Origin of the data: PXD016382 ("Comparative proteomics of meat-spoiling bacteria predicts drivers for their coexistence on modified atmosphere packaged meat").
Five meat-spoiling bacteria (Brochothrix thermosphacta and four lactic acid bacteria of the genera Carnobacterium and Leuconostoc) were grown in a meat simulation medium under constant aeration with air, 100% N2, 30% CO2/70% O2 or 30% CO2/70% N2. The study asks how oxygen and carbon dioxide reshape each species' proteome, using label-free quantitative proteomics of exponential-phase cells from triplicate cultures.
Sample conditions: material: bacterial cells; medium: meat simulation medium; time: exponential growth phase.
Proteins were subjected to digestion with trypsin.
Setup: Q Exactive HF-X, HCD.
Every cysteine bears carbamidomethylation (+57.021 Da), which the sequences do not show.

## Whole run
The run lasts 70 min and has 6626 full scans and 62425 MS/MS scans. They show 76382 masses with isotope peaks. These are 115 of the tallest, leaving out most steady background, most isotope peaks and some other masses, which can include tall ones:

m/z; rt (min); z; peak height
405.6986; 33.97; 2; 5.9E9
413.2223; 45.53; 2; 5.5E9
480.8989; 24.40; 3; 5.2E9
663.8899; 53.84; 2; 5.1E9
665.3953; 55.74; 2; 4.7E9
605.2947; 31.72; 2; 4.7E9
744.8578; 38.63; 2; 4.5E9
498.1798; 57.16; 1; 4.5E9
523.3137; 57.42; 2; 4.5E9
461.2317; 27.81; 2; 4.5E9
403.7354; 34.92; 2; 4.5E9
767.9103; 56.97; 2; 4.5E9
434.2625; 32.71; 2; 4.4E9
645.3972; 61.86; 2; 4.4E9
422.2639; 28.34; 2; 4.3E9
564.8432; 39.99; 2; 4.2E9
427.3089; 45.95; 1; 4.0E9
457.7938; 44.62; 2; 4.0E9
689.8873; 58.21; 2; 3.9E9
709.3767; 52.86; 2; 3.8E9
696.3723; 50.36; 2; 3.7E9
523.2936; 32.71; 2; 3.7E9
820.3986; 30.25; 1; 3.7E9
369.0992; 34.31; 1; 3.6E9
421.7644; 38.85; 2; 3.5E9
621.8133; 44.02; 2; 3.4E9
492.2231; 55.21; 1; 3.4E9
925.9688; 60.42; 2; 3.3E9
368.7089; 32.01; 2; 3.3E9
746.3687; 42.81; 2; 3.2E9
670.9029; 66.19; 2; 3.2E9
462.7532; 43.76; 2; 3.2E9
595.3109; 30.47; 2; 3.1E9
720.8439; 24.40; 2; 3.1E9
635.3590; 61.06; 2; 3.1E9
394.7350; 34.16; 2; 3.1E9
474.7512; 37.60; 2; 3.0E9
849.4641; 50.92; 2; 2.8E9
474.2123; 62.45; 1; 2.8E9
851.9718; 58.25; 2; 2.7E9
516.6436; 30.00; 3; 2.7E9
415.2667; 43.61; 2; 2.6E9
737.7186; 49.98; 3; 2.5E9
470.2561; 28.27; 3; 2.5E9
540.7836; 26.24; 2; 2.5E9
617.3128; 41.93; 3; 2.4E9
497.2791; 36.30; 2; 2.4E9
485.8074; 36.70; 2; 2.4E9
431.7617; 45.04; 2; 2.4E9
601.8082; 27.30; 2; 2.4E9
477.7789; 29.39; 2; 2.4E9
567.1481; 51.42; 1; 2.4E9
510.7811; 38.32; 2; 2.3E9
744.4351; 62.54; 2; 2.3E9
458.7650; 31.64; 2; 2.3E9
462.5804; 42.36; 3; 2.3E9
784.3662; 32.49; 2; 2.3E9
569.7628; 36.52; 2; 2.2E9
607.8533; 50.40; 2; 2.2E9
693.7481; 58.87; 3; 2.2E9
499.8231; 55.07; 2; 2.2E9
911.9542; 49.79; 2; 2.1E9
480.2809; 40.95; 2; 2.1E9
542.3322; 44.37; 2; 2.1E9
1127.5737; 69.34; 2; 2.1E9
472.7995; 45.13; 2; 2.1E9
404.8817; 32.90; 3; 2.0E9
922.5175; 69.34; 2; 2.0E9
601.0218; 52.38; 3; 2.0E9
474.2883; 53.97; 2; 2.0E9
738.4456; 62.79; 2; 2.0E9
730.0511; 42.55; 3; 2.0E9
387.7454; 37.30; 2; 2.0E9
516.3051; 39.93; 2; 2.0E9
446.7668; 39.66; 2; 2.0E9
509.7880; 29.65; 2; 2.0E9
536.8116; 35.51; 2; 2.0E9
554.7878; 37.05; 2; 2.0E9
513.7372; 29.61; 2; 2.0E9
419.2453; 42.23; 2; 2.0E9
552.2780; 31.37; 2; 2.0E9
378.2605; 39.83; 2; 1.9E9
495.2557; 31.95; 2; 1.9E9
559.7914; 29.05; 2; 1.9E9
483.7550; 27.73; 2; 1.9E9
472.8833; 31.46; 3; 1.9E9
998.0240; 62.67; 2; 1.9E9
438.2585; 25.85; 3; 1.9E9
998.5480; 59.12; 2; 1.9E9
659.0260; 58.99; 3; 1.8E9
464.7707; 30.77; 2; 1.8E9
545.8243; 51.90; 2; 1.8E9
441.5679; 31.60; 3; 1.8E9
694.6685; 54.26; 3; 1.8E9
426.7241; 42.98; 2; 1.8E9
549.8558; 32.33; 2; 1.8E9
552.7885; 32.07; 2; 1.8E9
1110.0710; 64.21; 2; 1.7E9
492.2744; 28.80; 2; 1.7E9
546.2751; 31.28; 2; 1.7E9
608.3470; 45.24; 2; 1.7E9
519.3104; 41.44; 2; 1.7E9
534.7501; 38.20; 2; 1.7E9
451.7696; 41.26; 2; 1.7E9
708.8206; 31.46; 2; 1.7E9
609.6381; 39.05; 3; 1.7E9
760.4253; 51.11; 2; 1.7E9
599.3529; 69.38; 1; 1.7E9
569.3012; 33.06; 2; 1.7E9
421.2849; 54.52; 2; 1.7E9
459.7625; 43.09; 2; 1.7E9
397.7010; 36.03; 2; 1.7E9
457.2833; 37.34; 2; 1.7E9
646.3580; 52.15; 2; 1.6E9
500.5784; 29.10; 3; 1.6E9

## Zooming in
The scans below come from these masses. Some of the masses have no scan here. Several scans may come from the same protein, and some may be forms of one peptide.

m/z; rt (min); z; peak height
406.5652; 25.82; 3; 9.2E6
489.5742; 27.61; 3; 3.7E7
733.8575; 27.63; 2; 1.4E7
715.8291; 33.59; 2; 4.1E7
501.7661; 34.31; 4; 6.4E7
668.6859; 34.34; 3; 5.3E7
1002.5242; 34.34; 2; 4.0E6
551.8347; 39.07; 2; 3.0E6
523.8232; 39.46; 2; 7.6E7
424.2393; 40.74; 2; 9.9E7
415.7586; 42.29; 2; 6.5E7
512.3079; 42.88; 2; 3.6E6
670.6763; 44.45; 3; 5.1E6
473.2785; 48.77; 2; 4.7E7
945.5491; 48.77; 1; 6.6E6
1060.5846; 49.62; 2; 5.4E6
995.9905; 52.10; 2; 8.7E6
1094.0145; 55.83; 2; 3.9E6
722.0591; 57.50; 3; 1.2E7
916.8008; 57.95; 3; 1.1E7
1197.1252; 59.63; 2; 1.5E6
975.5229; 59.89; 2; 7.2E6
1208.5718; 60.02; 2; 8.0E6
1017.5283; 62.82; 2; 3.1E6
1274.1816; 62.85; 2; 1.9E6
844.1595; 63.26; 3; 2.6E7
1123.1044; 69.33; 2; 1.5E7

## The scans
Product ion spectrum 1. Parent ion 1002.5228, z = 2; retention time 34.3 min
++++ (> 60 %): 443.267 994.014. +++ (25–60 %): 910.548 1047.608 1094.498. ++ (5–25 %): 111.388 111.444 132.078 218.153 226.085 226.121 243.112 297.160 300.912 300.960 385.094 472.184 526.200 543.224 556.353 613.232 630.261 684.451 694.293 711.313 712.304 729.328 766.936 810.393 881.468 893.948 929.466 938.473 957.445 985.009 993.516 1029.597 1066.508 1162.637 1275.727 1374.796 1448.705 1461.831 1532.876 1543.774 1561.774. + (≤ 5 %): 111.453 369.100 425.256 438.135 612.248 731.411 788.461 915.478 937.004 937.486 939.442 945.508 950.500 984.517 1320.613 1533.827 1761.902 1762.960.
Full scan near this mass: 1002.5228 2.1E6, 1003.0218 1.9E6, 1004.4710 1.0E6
Ranking:
#1 NQGGDASVIDHPEKLPQAK, 99%
Peak annotations:
- y2, 218.15
- b2-17, 226.09
- internal PQ, 226.12
- b2, 243.11
- internal PQA, 297.16
- y4-18, 425.26
- y4, 443.27
- b5, 472.18
- b6-17, 526.20
- b6, 543.22
- y5, 556.35
- b7-18, 612.25
- b7-17, 613.23
- b7, 630.26
- y6, 684.45
- b8-18, 711.31
- b8-17, 712.30
- b8, 729.33
- y13^2+, 731.41
- y14^2+, 766.94
- y17^2+, 881.47
- b17^2+, 893.95
- y8, 910.55
- b18^2+, 929.47
- y18-17^2+, 937.00
- b10-18, 939.44
- y18^2+, 945.51
- b10, 957.45
- prec-18^2+, 993.52
- prec-17^2+, 994.01
- y9-18, 1029.60
- y9, 1047.61
- a11, 1066.51
- b11, 1094.50
- y10, 1162.64
- y11, 1275.73
- b13, 1320.61
- y12, 1374.80
- b14, 1448.71
- y13, 1461.83
- y14, 1532.88
- b15-18, 1543.77
- b15, 1561.77

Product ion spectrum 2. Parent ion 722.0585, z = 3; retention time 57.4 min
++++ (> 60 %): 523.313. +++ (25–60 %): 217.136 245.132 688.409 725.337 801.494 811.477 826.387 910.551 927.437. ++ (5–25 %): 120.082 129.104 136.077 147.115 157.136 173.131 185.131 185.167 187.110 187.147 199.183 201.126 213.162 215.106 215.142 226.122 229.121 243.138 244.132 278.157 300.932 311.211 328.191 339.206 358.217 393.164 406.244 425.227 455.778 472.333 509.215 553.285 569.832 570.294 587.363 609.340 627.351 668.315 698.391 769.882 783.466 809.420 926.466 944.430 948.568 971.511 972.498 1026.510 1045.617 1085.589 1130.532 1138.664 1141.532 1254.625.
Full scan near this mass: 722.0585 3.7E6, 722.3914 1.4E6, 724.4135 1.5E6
Ranking:
#1 KIAAGADAIVLDVTTGDGAFMK, 99%
Peak annotations:
- imm. F, 120.08
- y1-18, 129.10
- y1, 147.12
- y2, 278.16
- internal VLD, 328.19
- b9^2+, 406.24
- y3, 425.23
- b10^2+, 455.78
- y5, 553.29
- b12^2+, 569.83
- b7-18, 609.34
- b7, 627.35
- y6, 668.32
- b8, 698.39
- y7, 725.34
- b9, 811.48
- y8, 826.39
- b10, 910.55
- y19^2+, 926.47
- y9, 927.44
- y10, 1026.51
- b12, 1138.66
- y11, 1141.53
- y12, 1254.63

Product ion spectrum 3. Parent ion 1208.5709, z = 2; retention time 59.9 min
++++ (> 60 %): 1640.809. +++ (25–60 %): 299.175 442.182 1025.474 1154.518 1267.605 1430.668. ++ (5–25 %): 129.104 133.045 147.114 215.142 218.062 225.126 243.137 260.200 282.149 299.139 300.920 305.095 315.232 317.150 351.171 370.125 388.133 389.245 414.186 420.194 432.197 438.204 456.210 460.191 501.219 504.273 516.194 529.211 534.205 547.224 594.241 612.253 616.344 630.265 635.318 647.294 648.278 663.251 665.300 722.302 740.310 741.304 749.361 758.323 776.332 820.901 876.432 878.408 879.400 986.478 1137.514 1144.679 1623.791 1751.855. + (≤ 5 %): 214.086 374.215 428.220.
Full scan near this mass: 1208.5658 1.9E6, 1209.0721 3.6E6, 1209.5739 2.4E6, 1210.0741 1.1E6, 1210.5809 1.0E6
Ranking:
#1 EIGCSTQPIYLEFENMDELK, 99%
Peak annotations:
- y1-18, 129.10
- imm. C(cam), 133.05
- y1, 147.11
- a2, 215.14
- internal GC, 218.06
- b2-18, 225.13
- b2, 243.14
- y2, 260.20
- b3-18, 282.15
- internal STQ-18, 299.14
- internal GCS, 305.10
- internal STQ, 317.15
- internal PIY, 374.22
- y3, 389.25
- a4, 432.20
- b4-18, 442.18
- b4, 460.19
- y4, 504.27
- b5-18, 529.21
- b5, 547.22
- internal PIYLE, 616.34
- b6-18, 630.27
- y5, 635.32
- b6, 648.28
- y6, 749.36
- b7-18, 758.32
- b7, 776.33
- y13^2+, 820.90
- y14-17^2+, 876.43
- y7, 878.41
- b9, 986.48
- y8, 1025.47
- y9, 1154.52
- y10, 1267.61
- y11, 1430.67
- y13-17, 1623.79
- y13, 1640.81
- y14-17, 1751.86

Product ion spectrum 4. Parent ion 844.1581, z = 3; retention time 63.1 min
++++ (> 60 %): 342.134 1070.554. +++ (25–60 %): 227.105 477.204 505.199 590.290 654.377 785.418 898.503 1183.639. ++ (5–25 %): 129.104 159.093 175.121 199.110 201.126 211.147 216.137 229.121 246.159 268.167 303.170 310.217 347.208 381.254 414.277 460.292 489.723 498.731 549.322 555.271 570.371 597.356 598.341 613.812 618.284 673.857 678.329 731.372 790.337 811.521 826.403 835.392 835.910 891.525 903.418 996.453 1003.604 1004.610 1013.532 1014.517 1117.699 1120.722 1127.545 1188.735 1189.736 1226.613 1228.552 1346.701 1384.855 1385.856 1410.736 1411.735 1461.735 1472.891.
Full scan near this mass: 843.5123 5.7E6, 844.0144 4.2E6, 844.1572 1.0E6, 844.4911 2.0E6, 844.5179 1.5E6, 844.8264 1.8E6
Ranking:
#1 HSTGGVGDTTTIVLAPLVAAVGVPVAK, 40%
#2 HSTGGVGDTTTLVLAPLVAAVGVPVAK, 15%
These differ only by I and L, which have the same mass.
Peak annotations (first sequence):
- y1-18, 129.10
- y2-17, 201.13
- y4, 414.28
- b11-18^2+, 498.73
- b12-18^2+, 555.27
- y6, 570.37
- b13^2+, 613.81
- y9, 811.52
- b11-18, 996.45
- y12, 1120.72
- b12, 1127.55
- b13, 1226.61
- b15, 1410.74
- b15 13C, 1411.74

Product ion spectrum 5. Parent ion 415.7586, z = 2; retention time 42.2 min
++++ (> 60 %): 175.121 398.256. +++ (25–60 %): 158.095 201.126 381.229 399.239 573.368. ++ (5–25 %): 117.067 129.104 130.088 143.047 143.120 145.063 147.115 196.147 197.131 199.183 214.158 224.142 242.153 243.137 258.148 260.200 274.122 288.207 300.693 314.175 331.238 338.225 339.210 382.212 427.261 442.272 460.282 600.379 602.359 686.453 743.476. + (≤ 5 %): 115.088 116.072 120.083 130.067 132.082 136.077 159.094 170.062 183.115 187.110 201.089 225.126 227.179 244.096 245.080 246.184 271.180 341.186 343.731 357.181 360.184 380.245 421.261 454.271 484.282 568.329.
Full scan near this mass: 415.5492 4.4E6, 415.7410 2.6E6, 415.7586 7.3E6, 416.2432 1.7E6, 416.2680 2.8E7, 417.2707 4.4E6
Ranking:
#1 SGIIEAIK, 99%
Peak annotations:
- a2, 117.07
- y1-18, 129.10
- y1-17, 130.09
- b2, 145.06
- y1, 147.12
- b3, 258.15
- y2, 260.20
- internal IEA, 314.18
- y3, 331.24
- y6^2+, 343.73
- internal IIEA, 427.26
- y4-18, 442.27
- y4, 460.28
- y5, 573.37
- y6, 686.45
- y7, 743.48

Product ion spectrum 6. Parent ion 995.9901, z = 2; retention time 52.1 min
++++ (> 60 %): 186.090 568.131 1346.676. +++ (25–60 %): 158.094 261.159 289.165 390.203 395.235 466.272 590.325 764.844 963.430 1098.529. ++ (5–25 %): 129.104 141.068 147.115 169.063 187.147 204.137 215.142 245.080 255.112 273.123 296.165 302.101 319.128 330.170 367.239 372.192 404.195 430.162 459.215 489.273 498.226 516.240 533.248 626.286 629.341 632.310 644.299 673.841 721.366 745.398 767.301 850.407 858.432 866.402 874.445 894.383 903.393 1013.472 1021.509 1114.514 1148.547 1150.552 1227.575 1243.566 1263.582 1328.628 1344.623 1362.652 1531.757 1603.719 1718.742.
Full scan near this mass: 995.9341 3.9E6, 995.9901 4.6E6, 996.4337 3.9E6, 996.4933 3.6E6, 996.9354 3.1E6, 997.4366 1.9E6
Ranking:
#1 (pyro)-QAIVAYVDGKPVGCGCWK, 99%
Peak annotations:
- y1-18, 129.10
- y1, 147.12
- b3, 296.17
- a4, 367.24
- b4, 395.24
- b5, 466.27
- b6, 629.34
- b14^2+, 721.37
- y6, 767.30
- y8, 963.43
- y10, 1148.55
- y11, 1263.58
- y12-18, 1344.62
- y12, 1362.65

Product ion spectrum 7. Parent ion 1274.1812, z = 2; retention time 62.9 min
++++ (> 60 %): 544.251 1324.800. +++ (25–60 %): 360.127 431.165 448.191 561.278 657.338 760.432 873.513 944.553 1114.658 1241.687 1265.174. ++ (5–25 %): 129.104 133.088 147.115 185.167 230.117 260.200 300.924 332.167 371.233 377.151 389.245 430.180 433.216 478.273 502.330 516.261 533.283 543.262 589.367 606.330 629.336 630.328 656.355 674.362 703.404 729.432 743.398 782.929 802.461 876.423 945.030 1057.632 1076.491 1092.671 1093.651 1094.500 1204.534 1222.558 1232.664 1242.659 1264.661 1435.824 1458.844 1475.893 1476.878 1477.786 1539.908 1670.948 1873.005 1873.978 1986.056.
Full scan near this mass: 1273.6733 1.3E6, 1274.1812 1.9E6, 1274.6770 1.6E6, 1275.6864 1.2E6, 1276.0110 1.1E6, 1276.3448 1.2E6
Ranking:
#1 QTM(ox)AIISDMSQPLGLAIGNSLEIK as its M+1 isotope, 99%
Peak annotations:
- y1-18, 129.10
- y1, 147.12
- b2, 230.12
- y2, 260.20
- internal M(ox)AI, 332.17
- b3-17, 360.13
- y3-18, 371.23
- b3, 377.15
- y3, 389.25
- b4-18, 430.18
- b4-17, 431.17
- internal TM(ox)AI, 433.22
- b4, 448.19
- y4, 502.33
- a5, 533.28
- b5-18, 543.26
- b5-17, 544.25
- b5, 561.28
- y5, 589.37
- b6-18, 656.36
- b6-17, 657.34
- b6, 674.36
- y6, 703.40
- y7-17, 743.40
- y7, 760.43
- y8, 873.51
- b8, 876.42
- y9, 944.55
- y10, 1057.63
- b10-18, 1076.49
- b10, 1094.50
- y11, 1114.66
- b11, 1222.56
- prec-64^2+, 1241.69
- prec-18^2+, 1264.66
- prec-17^2+, 1265.17
- y13, 1324.80
- y14-17, 1435.82
- y15, 1539.91
- y16, 1670.95
- y18, 1873.01

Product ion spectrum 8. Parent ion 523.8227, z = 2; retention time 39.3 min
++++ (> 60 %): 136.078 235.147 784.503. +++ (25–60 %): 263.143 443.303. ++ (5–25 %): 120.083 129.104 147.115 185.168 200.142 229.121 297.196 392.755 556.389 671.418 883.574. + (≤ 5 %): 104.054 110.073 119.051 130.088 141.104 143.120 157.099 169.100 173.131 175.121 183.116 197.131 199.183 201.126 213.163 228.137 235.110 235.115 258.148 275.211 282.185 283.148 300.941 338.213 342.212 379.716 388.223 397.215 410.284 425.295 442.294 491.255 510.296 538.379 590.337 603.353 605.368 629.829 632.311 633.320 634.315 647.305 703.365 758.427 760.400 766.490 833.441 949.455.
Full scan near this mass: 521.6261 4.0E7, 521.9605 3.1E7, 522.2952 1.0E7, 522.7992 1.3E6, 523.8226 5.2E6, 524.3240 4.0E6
Ranking:
#1 YVIDLPAKK, 99%
Peak annotations:
- y1-18, 129.10
- y1-17, 130.09
- imm. Y, 136.08
- internal PA-28, 141.10
- y1, 147.12
- internal PA, 169.10
- internal VI-28, 185.17
- internal AK, 200.14
- internal ID-28, 201.13
- internal VI, 213.16
- internal ID, 229.12
- a2, 235.15
- b2, 263.14
- y2, 275.21
- internal LPA, 282.19
- internal PAK, 297.20
- y7^2+, 392.76
- internal DLPA, 397.22
- internal LPAK, 410.28
- y4-18, 425.30
- y8^2+, 442.29
- y4, 443.30
- b4, 491.26
- y5, 556.39
- y6, 671.42
- y7-18, 766.49
- y7, 784.50
- y8, 883.57

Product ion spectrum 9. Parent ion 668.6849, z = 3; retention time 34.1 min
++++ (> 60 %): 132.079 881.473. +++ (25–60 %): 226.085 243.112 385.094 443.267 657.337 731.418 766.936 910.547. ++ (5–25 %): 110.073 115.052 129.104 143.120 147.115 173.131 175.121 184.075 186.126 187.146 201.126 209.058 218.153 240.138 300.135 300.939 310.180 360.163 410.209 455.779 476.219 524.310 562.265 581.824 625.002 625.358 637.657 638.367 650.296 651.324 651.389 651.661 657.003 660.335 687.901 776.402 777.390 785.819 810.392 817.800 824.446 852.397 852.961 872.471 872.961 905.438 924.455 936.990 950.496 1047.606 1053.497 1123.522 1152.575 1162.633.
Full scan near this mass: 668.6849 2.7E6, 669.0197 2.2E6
Same neutral mass as scan 1, in a different charge state and at about the same time. The peaks in common include that scan's y2, y4, y8, y9, y10, y13^2+, y14^2+ and y17^2+.
Ranking:
#1 NQGGDASVIDHPEKLPQAK, 99%
Peak annotations:
- imm. H, 110.07
- internal GG, 115.05
- y1-18, 129.10
- y1, 147.12
- y2-17, 201.13
- y2, 218.15
- b2-17, 226.09
- b2, 243.11
- b3, 300.14
- y4, 443.27
- y8^2+, 455.78
- y9^2+, 524.31
- y10^2+, 581.82
- y11^2+, 638.37
- y12^2+, 687.90
- y13^2+, 731.42
- y14^2+, 766.94
- y15^2+, 824.45
- y16^2+, 852.96
- y17-18^2+, 872.47
- y17-17^2+, 872.96
- y17^2+, 881.47
- y8, 910.55
- y18-17^2+, 936.99
- y9, 1047.61
- y10, 1162.63

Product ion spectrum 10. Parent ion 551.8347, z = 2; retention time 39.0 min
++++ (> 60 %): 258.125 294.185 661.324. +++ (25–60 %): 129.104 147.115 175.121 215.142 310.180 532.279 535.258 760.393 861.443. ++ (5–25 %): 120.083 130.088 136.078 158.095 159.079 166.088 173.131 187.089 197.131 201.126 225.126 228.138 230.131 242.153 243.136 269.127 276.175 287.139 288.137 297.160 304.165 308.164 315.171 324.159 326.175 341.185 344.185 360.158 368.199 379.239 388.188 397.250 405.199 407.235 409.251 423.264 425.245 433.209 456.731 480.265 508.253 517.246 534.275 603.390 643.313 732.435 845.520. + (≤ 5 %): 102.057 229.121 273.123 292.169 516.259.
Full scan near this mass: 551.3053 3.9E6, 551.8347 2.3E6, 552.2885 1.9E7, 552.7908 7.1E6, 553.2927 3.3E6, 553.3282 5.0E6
Compared with scan 5, this peptide measures about 272.15 Da heavier. Shared peaks include scan 5's y1. Moved by the same mass: scan 5's y3 to 603.39 (y6 here), y4 to 732.44 (y7 here), y5 to 845.52 (y8 here).
Ranking:
#1 SGIIEAIKGSK, 80%
Peak annotations:
- imm. E, 102.06
- y1-18, 129.10
- y1-17, 130.09
- y1, 147.12
- y8^2+, 423.26
- y6, 603.39
- y7, 732.44
- y8, 845.52

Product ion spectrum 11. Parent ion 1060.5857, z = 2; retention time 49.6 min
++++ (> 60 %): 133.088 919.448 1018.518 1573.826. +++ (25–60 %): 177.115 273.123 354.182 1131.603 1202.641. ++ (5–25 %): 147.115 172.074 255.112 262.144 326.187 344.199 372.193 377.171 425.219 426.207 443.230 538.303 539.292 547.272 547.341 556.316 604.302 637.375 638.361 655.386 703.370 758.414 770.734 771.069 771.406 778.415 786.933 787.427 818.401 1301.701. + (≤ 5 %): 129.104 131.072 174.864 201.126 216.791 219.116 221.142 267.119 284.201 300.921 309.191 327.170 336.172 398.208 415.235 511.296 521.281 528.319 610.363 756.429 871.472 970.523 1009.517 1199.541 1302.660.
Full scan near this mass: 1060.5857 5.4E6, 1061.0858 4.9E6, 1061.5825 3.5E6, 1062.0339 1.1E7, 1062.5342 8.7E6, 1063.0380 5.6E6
Ranking: no peptide assigned

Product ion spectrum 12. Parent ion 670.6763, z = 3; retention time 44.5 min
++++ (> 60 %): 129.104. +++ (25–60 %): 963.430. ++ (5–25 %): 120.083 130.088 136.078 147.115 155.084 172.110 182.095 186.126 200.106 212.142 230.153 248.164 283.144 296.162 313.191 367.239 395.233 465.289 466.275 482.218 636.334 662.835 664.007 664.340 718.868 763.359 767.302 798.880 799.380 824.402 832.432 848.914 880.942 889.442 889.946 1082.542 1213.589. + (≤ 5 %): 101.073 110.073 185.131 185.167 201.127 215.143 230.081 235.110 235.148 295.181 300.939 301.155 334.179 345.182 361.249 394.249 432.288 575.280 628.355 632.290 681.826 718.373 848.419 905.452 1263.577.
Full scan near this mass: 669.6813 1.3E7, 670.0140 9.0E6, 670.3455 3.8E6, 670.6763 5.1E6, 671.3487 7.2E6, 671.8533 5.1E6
Ranking:
#1 QAIVAYVDGKPVGCGCWK as its M+2 isotope, 99%
Peak annotations:
- a1, 101.07
- y1-18, 129.10
- y1-17, 130.09
- imm. Y, 136.08
- y1, 147.12
- a2, 172.11
- b2-18, 182.10
- b2, 200.11
- b3-18, 295.18
- b3-17, 296.16
- internal DGK, 301.16
- b3, 313.19
- internal VAY, 334.18
- b4-18, 394.25
- b4-17, 395.23
- b5-18, 465.29
- b5-17, 466.28
- y8^2+, 482.22
- b6-18, 628.36
- y11^2+, 632.29
- prec-18^3+, 664.01
- prec-18^3+ 13C, 664.34
- y12^2+, 681.83
- y13^2+, 763.36
- y6, 767.30
- y14^2+, 798.88
- y14^2+ 13C, 799.38
- y15^2+, 848.42
- y15^2+ 13C, 848.91
- y8, 963.43
- y11, 1263.58

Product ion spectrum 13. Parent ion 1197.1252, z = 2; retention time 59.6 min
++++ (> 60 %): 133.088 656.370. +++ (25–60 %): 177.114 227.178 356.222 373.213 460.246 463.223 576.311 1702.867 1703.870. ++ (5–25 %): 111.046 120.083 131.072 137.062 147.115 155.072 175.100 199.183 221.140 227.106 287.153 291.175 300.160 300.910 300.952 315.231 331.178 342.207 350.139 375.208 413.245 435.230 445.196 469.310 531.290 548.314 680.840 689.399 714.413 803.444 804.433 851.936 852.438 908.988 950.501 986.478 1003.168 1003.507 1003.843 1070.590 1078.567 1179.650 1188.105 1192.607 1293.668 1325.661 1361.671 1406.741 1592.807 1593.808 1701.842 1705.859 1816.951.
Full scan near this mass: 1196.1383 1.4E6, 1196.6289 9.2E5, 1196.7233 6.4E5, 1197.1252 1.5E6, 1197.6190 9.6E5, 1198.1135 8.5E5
Ranking:
#1 LIELSDEGELTNQFFPVSPEK as its M+1 isotope, 99%
Peak annotations:
- imm. F, 120.08
- y1, 147.12
- a2, 199.18
- b2, 227.18
- internal GEL, 300.16
- b3, 356.22
- y3, 373.21
- internal ELSD, 445.20
- y4, 460.25
- b4, 469.31
- y6, 656.37
- y7, 803.44
- y15-18^2+, 852.44
- y8, 950.50
- b9, 986.48
- y9, 1078.57
- prec-17^2+, 1188.11
- y10, 1192.61
- y11, 1293.67
- y12, 1406.74
- y14, 1592.81
- y14 13C, 1593.81
- y15-18, 1703.87

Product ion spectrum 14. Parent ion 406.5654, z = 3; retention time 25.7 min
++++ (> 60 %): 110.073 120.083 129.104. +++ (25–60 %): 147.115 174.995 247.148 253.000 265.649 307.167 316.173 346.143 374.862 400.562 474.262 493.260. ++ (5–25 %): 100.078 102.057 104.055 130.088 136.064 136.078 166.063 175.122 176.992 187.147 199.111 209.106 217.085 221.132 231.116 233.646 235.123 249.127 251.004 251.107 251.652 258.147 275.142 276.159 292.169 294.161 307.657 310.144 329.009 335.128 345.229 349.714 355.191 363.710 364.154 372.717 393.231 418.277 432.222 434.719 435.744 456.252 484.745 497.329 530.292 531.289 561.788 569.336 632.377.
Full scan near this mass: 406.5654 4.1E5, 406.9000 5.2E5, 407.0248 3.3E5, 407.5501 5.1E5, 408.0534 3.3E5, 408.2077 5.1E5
Ranking:
#1 HAIAHTIPTEK, 99%
Peak annotations:
- imm. E, 102.06
- imm. H, 110.07
- y1-18, 129.10
- y1-17, 130.09
- y1, 147.12
- b2, 209.11
- y2-18, 258.15
- b5^2+, 265.65
- y2, 276.16
- b6-18^2+, 307.17
- b6^2+, 316.17
- b7-18^2+, 363.71
- b7^2+, 372.72
- b4, 393.23
- prec-18^3+, 400.56
- y4-18, 456.25
- y4, 474.26
- b5, 530.29
- y5-18, 569.34

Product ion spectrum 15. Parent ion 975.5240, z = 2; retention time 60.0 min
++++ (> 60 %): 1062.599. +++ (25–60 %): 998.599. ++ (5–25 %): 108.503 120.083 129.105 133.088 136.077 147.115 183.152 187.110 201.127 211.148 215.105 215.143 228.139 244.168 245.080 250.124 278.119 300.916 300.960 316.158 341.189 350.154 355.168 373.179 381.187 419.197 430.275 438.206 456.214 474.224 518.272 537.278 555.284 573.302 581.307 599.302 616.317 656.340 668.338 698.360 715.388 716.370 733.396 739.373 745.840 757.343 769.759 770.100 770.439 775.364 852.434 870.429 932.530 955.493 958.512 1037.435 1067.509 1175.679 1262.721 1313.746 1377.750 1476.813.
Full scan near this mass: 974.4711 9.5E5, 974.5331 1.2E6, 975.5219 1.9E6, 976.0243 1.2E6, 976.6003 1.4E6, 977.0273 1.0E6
Ranking:
#1 DVTGTVDSIPLIASSIM(ox)SK, 99%
Peak annotations:
- y1-18, 129.11
- y1, 147.12
- internal IP-28, 183.15
- a2, 187.11
- internal VT, 201.13
- internal IP, 211.15
- b2, 215.11
- b3, 316.16
- b4-18, 355.17
- b4, 373.18
- y3, 381.19
- y4-64, 430.28
- b5-18, 456.21
- b5, 474.22
- b6-18, 555.28
- b6, 573.30
- y5, 581.31
- y6, 668.34
- y7, 739.37
- b8-18, 757.34
- b8, 775.36
- b9-18, 870.43
- y10-64, 998.60
- y10, 1062.60
- y11, 1175.68
- y12, 1262.72
- y13-64, 1313.75
- y13, 1377.75
- y14, 1476.81

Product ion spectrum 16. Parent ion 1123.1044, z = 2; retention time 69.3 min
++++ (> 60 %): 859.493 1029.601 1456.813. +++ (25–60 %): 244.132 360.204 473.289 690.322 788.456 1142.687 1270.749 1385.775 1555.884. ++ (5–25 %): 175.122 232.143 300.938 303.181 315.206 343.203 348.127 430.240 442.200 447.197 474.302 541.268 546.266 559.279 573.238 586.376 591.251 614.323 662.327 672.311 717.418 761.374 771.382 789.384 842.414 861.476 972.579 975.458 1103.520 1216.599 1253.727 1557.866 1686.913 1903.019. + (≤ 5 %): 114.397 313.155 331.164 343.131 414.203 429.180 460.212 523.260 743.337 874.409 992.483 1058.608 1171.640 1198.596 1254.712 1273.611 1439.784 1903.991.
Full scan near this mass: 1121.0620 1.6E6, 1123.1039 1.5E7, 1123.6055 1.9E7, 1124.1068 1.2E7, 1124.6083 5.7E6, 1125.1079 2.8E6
Ranking:
#1 SGVVSEMVADQLGIAAMILGAGR, 99%
Peak annotations:
- y1, 175.12
- y2, 232.14
- b3, 244.13
- y3, 303.18
- a4, 315.21
- b4, 343.20
- internal SEM, 348.13
- y4, 360.20
- internal VADQ, 414.20
- internal VSEM, 447.20
- y5, 473.29
- b6-18, 541.27
- b6, 559.28
- y6, 586.38
- a7, 662.33
- b7-18, 672.31
- b7, 690.32
- y7, 717.42
- b8-18, 771.38
- y8, 788.46
- b8, 789.38
- b9-18, 842.41
- y9, 859.49
- y10, 972.58
- b10, 975.46
- y11, 1029.60
- b11, 1103.52
- y12, 1142.69
- b12-18, 1198.60
- b12, 1216.60
- y13-17, 1253.73
- y13, 1270.75
- y14, 1385.78
- y15-17, 1439.78
- y15, 1456.81
- y16, 1555.88
- y17, 1686.91
- y19, 1903.02

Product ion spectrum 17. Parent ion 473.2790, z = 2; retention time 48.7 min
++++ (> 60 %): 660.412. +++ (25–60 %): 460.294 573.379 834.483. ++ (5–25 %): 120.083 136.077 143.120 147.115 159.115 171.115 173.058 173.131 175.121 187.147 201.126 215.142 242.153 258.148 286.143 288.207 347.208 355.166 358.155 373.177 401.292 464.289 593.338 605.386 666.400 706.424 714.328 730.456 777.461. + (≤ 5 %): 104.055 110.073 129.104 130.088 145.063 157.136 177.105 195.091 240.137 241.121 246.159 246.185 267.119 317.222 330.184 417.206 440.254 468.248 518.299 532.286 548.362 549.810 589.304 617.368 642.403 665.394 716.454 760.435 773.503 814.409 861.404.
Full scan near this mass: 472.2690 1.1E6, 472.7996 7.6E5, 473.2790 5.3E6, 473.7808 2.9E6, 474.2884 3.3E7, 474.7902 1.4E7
Ranking:
#1 DGLSLITAR, 99%
Peak annotations:
- internal GL-28, 143.12
- a2, 145.06
- internal GL, 171.12
- b2, 173.06
- internal LS-28, 173.13
- y1, 175.12
- internal IT-28, 187.15
- internal LS, 201.13
- internal IT, 215.14
- y2, 246.16
- a3, 258.15
- b3, 286.14
- y3-17, 330.18
- y3, 347.21
- b4-18, 355.17
- b4, 373.18
- y4, 460.29
- b5-18, 468.25
- y5, 573.38
- y6-18, 642.40
- y6, 660.41
- y7, 773.50

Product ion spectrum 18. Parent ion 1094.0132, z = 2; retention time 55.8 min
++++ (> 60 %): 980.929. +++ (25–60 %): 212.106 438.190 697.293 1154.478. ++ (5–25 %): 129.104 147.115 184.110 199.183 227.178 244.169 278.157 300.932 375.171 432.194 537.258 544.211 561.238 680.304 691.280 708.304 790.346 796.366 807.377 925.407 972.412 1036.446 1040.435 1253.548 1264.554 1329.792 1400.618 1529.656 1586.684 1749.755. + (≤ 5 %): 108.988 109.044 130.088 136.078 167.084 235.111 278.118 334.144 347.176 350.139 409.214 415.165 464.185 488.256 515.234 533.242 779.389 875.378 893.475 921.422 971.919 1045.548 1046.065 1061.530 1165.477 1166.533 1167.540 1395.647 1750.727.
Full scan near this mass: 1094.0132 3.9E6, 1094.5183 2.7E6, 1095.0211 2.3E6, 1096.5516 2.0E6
Ranking:
#1 LIPNYGEFVNDEVCVCMK, 99%
Peak annotations:
- y1-18, 129.10
- y1-17, 130.09
- imm. Y, 136.08
- y1, 147.12
- internal PN-28, 184.11
- a2, 199.18
- internal PN, 212.11
- b2, 227.18
- internal NY, 278.12
- y2, 278.16
- internal GEF, 334.14
- internal YGE, 350.14
- internal PNY, 375.17
- internal PNYG, 432.19
- y3, 438.19
- internal NYGE, 464.19
- internal IPNY, 488.26
- y4, 537.26
- internal PNYGE, 561.24
- y5, 697.29
- internal PNYGEF, 708.30
- y6, 796.37
- y14^2+, 875.38
- y7, 925.41
- y16-18^2+, 971.92
- y16-17^2+, 972.41
- y16^2+, 980.93
- y8, 1040.44
- y9, 1154.48
- y10, 1253.55
- y11, 1400.62
- y12, 1529.66
- y13, 1586.68
- y14, 1749.76

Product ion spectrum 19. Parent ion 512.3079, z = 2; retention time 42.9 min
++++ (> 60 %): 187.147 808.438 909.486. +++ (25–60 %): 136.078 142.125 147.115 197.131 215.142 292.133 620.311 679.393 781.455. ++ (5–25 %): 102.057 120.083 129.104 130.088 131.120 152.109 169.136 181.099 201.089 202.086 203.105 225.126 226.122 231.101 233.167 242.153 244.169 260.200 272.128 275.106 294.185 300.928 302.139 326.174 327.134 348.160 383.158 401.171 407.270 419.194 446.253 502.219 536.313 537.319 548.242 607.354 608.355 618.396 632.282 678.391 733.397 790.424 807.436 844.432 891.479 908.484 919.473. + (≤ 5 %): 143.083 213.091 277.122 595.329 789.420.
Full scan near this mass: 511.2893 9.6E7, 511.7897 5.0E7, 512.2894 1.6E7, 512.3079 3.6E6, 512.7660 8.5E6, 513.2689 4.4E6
Ranking:
#1 LQYSGTLLK as its M+1 isotope, 70%
Peak annotations:
- y1-18, 129.10
- y1-17, 130.09
- imm. Y, 136.08
- y1, 147.12
- b2-17, 225.13
- b2, 242.15
- y2, 260.20
- y8-18^2+, 446.25
- y6, 618.40
- y7, 781.46

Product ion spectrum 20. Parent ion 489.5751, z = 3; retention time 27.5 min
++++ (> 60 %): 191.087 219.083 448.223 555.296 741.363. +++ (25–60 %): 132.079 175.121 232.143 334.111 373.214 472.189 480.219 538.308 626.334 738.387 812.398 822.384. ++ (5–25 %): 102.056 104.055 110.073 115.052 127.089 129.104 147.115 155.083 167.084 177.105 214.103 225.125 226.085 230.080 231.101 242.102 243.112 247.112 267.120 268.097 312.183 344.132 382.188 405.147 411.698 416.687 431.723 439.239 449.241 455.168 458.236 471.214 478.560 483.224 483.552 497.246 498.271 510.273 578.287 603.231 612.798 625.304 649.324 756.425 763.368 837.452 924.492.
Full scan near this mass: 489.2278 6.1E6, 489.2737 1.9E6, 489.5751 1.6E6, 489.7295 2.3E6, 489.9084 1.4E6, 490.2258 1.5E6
Compared with scan 1, the neutral mass is about 537.33 Da lighter. Recurring here: scan 1's b2 and b5. Shifted by that mass: scan 1's y8 to 373.21 (y3 here), y9 to 510.27 (y4 here), y10 to 625.30 (y5 here), y11 to 738.39 (y6 here), y12 to 837.45 (y7 here).
Ranking:
#1 NQGGDASVIDHPEK, 90%
Peak annotations:
- imm. E, 102.06
- imm. H, 110.07
- y1-18, 129.10
- y1, 147.12
- b2-17, 226.09
- b2, 243.11
- y3, 373.21
- b5, 472.19
- y9^2+, 498.27
- y4, 510.27
- y5, 625.30
- y6, 738.39
- y7, 837.45
- y8, 924.49

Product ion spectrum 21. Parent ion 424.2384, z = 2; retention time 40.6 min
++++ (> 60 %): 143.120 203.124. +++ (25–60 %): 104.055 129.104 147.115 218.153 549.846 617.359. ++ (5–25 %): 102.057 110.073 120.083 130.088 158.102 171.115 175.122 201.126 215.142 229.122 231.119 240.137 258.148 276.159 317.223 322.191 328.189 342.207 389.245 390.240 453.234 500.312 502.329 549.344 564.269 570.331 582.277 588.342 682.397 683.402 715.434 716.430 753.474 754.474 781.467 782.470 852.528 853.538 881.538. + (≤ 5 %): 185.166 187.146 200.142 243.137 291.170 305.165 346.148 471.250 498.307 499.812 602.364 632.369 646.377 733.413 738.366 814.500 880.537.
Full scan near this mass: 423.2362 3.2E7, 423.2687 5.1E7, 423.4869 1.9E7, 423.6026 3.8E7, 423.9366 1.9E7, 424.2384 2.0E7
Ranking:
#1 MVDIIEK, 99%
Peak annotations:
- imm. E, 102.06
- imm. M, 104.06
- y1-18, 129.10
- y1-17, 130.09
- y1, 147.12
- a2, 203.12
- b2, 231.12
- y2-18, 258.15
- y2, 276.16
- internal VDI, 328.19
- internal DII, 342.21
- b3, 346.15
- y3, 389.25
- internal DIIE, 471.25
- y4, 502.33
- y5, 617.36
- y6, 716.43

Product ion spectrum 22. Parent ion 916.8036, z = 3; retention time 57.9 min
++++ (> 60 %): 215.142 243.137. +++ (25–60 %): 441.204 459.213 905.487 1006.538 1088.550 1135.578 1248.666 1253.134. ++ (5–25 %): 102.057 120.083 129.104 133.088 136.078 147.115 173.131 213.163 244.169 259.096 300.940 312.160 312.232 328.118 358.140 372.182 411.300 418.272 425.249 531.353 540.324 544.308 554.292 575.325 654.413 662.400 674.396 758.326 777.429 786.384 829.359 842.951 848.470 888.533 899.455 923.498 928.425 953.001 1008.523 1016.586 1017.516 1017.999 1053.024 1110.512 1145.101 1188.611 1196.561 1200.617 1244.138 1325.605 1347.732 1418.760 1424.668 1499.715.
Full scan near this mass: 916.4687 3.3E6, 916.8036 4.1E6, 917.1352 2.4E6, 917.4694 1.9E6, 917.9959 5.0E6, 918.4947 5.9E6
Ranking:
#1 LEESIAAEGYHEAVLETGADMLGTIK as its M+1 isotope, 99%
Peak annotations:
- imm. E, 102.06
- y1-18, 129.10
- imm. Y, 136.08
- y1, 147.12
- internal VL, 213.16
- a2, 215.14
- b2, 243.14
- internal EE, 259.10
- b3, 372.18
- y4, 418.27
- b4-18, 441.20
- b4, 459.21
- y5, 531.35
- b5-18, 554.29
- y6, 662.40
- y7, 777.43
- y16^2+, 842.95
- y8, 848.47
- y9, 905.49
- y18^2+, 953.00
- y10, 1006.54
- y19-18^2+, 1008.52
- y19^2+, 1017.52
- y20^2+, 1053.02
- y21^2+, 1088.55
- y11, 1135.58
- y22^2+, 1145.10
- y23^2+, 1188.61
- y24-18^2+, 1244.14
- y12, 1248.67
- y24^2+, 1253.13
- y13, 1347.73
- y14, 1418.76
- b14, 1499.72

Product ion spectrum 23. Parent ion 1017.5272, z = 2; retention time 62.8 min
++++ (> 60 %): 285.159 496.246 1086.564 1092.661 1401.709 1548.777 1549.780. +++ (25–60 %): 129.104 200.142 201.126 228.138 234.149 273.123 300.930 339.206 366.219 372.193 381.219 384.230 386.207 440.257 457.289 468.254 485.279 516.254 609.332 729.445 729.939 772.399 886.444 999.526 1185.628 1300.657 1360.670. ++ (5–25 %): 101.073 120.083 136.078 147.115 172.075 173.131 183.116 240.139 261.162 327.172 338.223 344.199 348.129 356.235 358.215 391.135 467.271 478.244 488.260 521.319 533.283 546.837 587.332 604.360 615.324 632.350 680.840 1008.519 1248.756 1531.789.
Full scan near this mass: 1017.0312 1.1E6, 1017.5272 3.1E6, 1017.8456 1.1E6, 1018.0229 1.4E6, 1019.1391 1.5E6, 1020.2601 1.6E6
Ranking:
#1 VTGNLFTDVSLNYIDFSK as its M+1 isotope, 99%
Peak annotations:
- imm. F, 120.08
- y1-18, 129.10
- imm. Y, 136.08
- y1, 147.12
- internal GN, 172.08
- a2, 173.13
- b2-18, 183.12
- internal NL-28, 200.14
- b2, 201.13
- internal NL, 228.14
- y2, 234.15
- b3-18, 240.14
- internal LF, 261.16
- internal TGN, 273.12
- internal GNL, 285.16
- a4, 344.20
- b4, 372.19
- y3, 381.22
- internal TGNL, 386.21
- b5-18, 467.27
- b5-17, 468.25
- b5, 485.28
- y4, 496.25
- y5, 609.33
- b6-17, 615.32
- b6, 632.35
- y6, 772.40
- y7, 886.44
- y8, 999.53
- prec-17^2+, 1008.52
- y9, 1086.56
- y10, 1185.63
- y11, 1300.66
- y12, 1401.71
- y13, 1548.78
- y13 13C, 1549.78

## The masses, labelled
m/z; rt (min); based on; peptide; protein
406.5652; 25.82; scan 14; HAIAHTIPTEK; Universal stress protein (A0AAW9K6G6)
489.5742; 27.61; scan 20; NQGGDASVIDHPEK; Pyrimidine-nucleoside phosphorylase (A0AAW9JZE4)
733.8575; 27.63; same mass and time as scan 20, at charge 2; NQGGDASVIDHPEK; Pyrimidine-nucleoside phosphorylase (A0AAW9JZE4)
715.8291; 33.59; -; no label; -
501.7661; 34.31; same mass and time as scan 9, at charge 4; NQGGDASVIDHPEKLPQAK; Pyrimidine-nucleoside phosphorylase (A0AAW9JZE4)
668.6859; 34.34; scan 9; NQGGDASVIDHPEKLPQAK; Pyrimidine-nucleoside phosphorylase (A0AAW9JZE4)
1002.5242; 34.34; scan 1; NQGGDASVIDHPEKLPQAK; Pyrimidine-nucleoside phosphorylase (A0AAW9JZE4)
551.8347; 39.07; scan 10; SGIIEAIKGSK (uncertain); TetR/AcrR family transcriptional regulator (A0AAW9JVJ9), if the peptide is right
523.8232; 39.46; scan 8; YVIDLPAKK; Pyrimidine-nucleoside phosphorylase (A0AAW9JZE4)
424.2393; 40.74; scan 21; MVDIIEK; Pyrimidine-nucleoside phosphorylase (A0AAW9JZE4)
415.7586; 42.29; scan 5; SGIIEAIK; TetR/AcrR family transcriptional regulator (A0AAW9JVJ9)
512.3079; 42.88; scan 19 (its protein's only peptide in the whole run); LQYSGTLLK as its M+1 isotope (uncertain); sbcD, if the peptide is right (rests on one peptide)
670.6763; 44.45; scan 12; QAIVAYVDGKPVGCGCWK as its M+2 isotope; GNAT family N-acetyltransferase (A0AAW9K302)
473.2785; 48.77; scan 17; DGLSLITAR; TetR/AcrR family transcriptional regulator (A0AAW9JVJ9)
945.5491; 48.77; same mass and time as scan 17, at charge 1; DGLSLITAR; TetR/AcrR family transcriptional regulator (A0AAW9JVJ9)
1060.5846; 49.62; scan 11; no label; -
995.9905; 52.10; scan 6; (pyro)-QAIVAYVDGKPVGCGCWK; GNAT family N-acetyltransferase (A0AAW9K302)
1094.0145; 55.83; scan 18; LIPNYGEFVNDEVCVCMK; GNAT family N-acetyltransferase (A0AAW9K302)
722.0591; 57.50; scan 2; KIAAGADAIVLDVTTGDGAFMK; Pyrimidine-nucleoside phosphorylase (A0AAW9JZE4)
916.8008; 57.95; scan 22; LEESIAAEGYHEAVLETGADMLGTIK as its M+1 isotope; GNAT family N-acetyltransferase (A0AAW9K302)
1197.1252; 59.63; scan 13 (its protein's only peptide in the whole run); LIELSDEGELTNQFFPVSPEK as its M+1 isotope; sbcD (rests on one peptide)
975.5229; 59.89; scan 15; DVTGTVDSIPLIASSIM(ox)SK; Pyrimidine-nucleoside phosphorylase (A0AAW9JZE4)
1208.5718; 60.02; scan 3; EIGCSTQPIYLEFENMDELK; TetR/AcrR family transcriptional regulator (A0AAW9JVJ9)
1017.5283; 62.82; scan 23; VTGNLFTDVSLNYIDFSK as its M+1 isotope; TetR/AcrR family transcriptional regulator (A0AAW9JVJ9)
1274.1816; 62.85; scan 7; QTM(ox)AIISDMSQPLGLAIGNSLEIK as its M+1 isotope; Pyrimidine-nucleoside phosphorylase (A0AAW9JZE4)
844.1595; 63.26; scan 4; HSTGGVGDTTTIVLAPLVAAVGVPVAK (only a guess); Pyrimidine-nucleoside phosphorylase (A0AAW9JZE4), if the peptide is right
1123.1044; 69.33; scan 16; SGVVSEMVADQLGIAAMILGAGR; Pyrimidine-nucleoside phosphorylase (A0AAW9JZE4)

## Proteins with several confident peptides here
- Scans 1, 2, 7, 8, 9, 15, 16, 20 and 21: 8 peptides of Pyrimidine-nucleoside phosphorylase (RAK27_09365, A0AAW9JZE4). These scans cover residues 3-9, 169-209, 231-254 and 315-365 of its 433 residues. Scan 4 may belong here too.
- Scans 3, 5, 17 and 23: 4 peptides of TetR/AcrR family transcriptional regulator (RAK27_08260, A0AAW9JVJ9). These scans cover residues 23-31, 36-55, 75-92 and 176-183 of its 186 residues. Scan 10 may belong here too.
- Scans 6, 12, 18 and 22: 3 peptides of GNAT family N-acetyltransferase (RAK27_09285, A0AAW9K302). These scans cover residues 48-65, 98-123 and 132-149 of its 154 residues.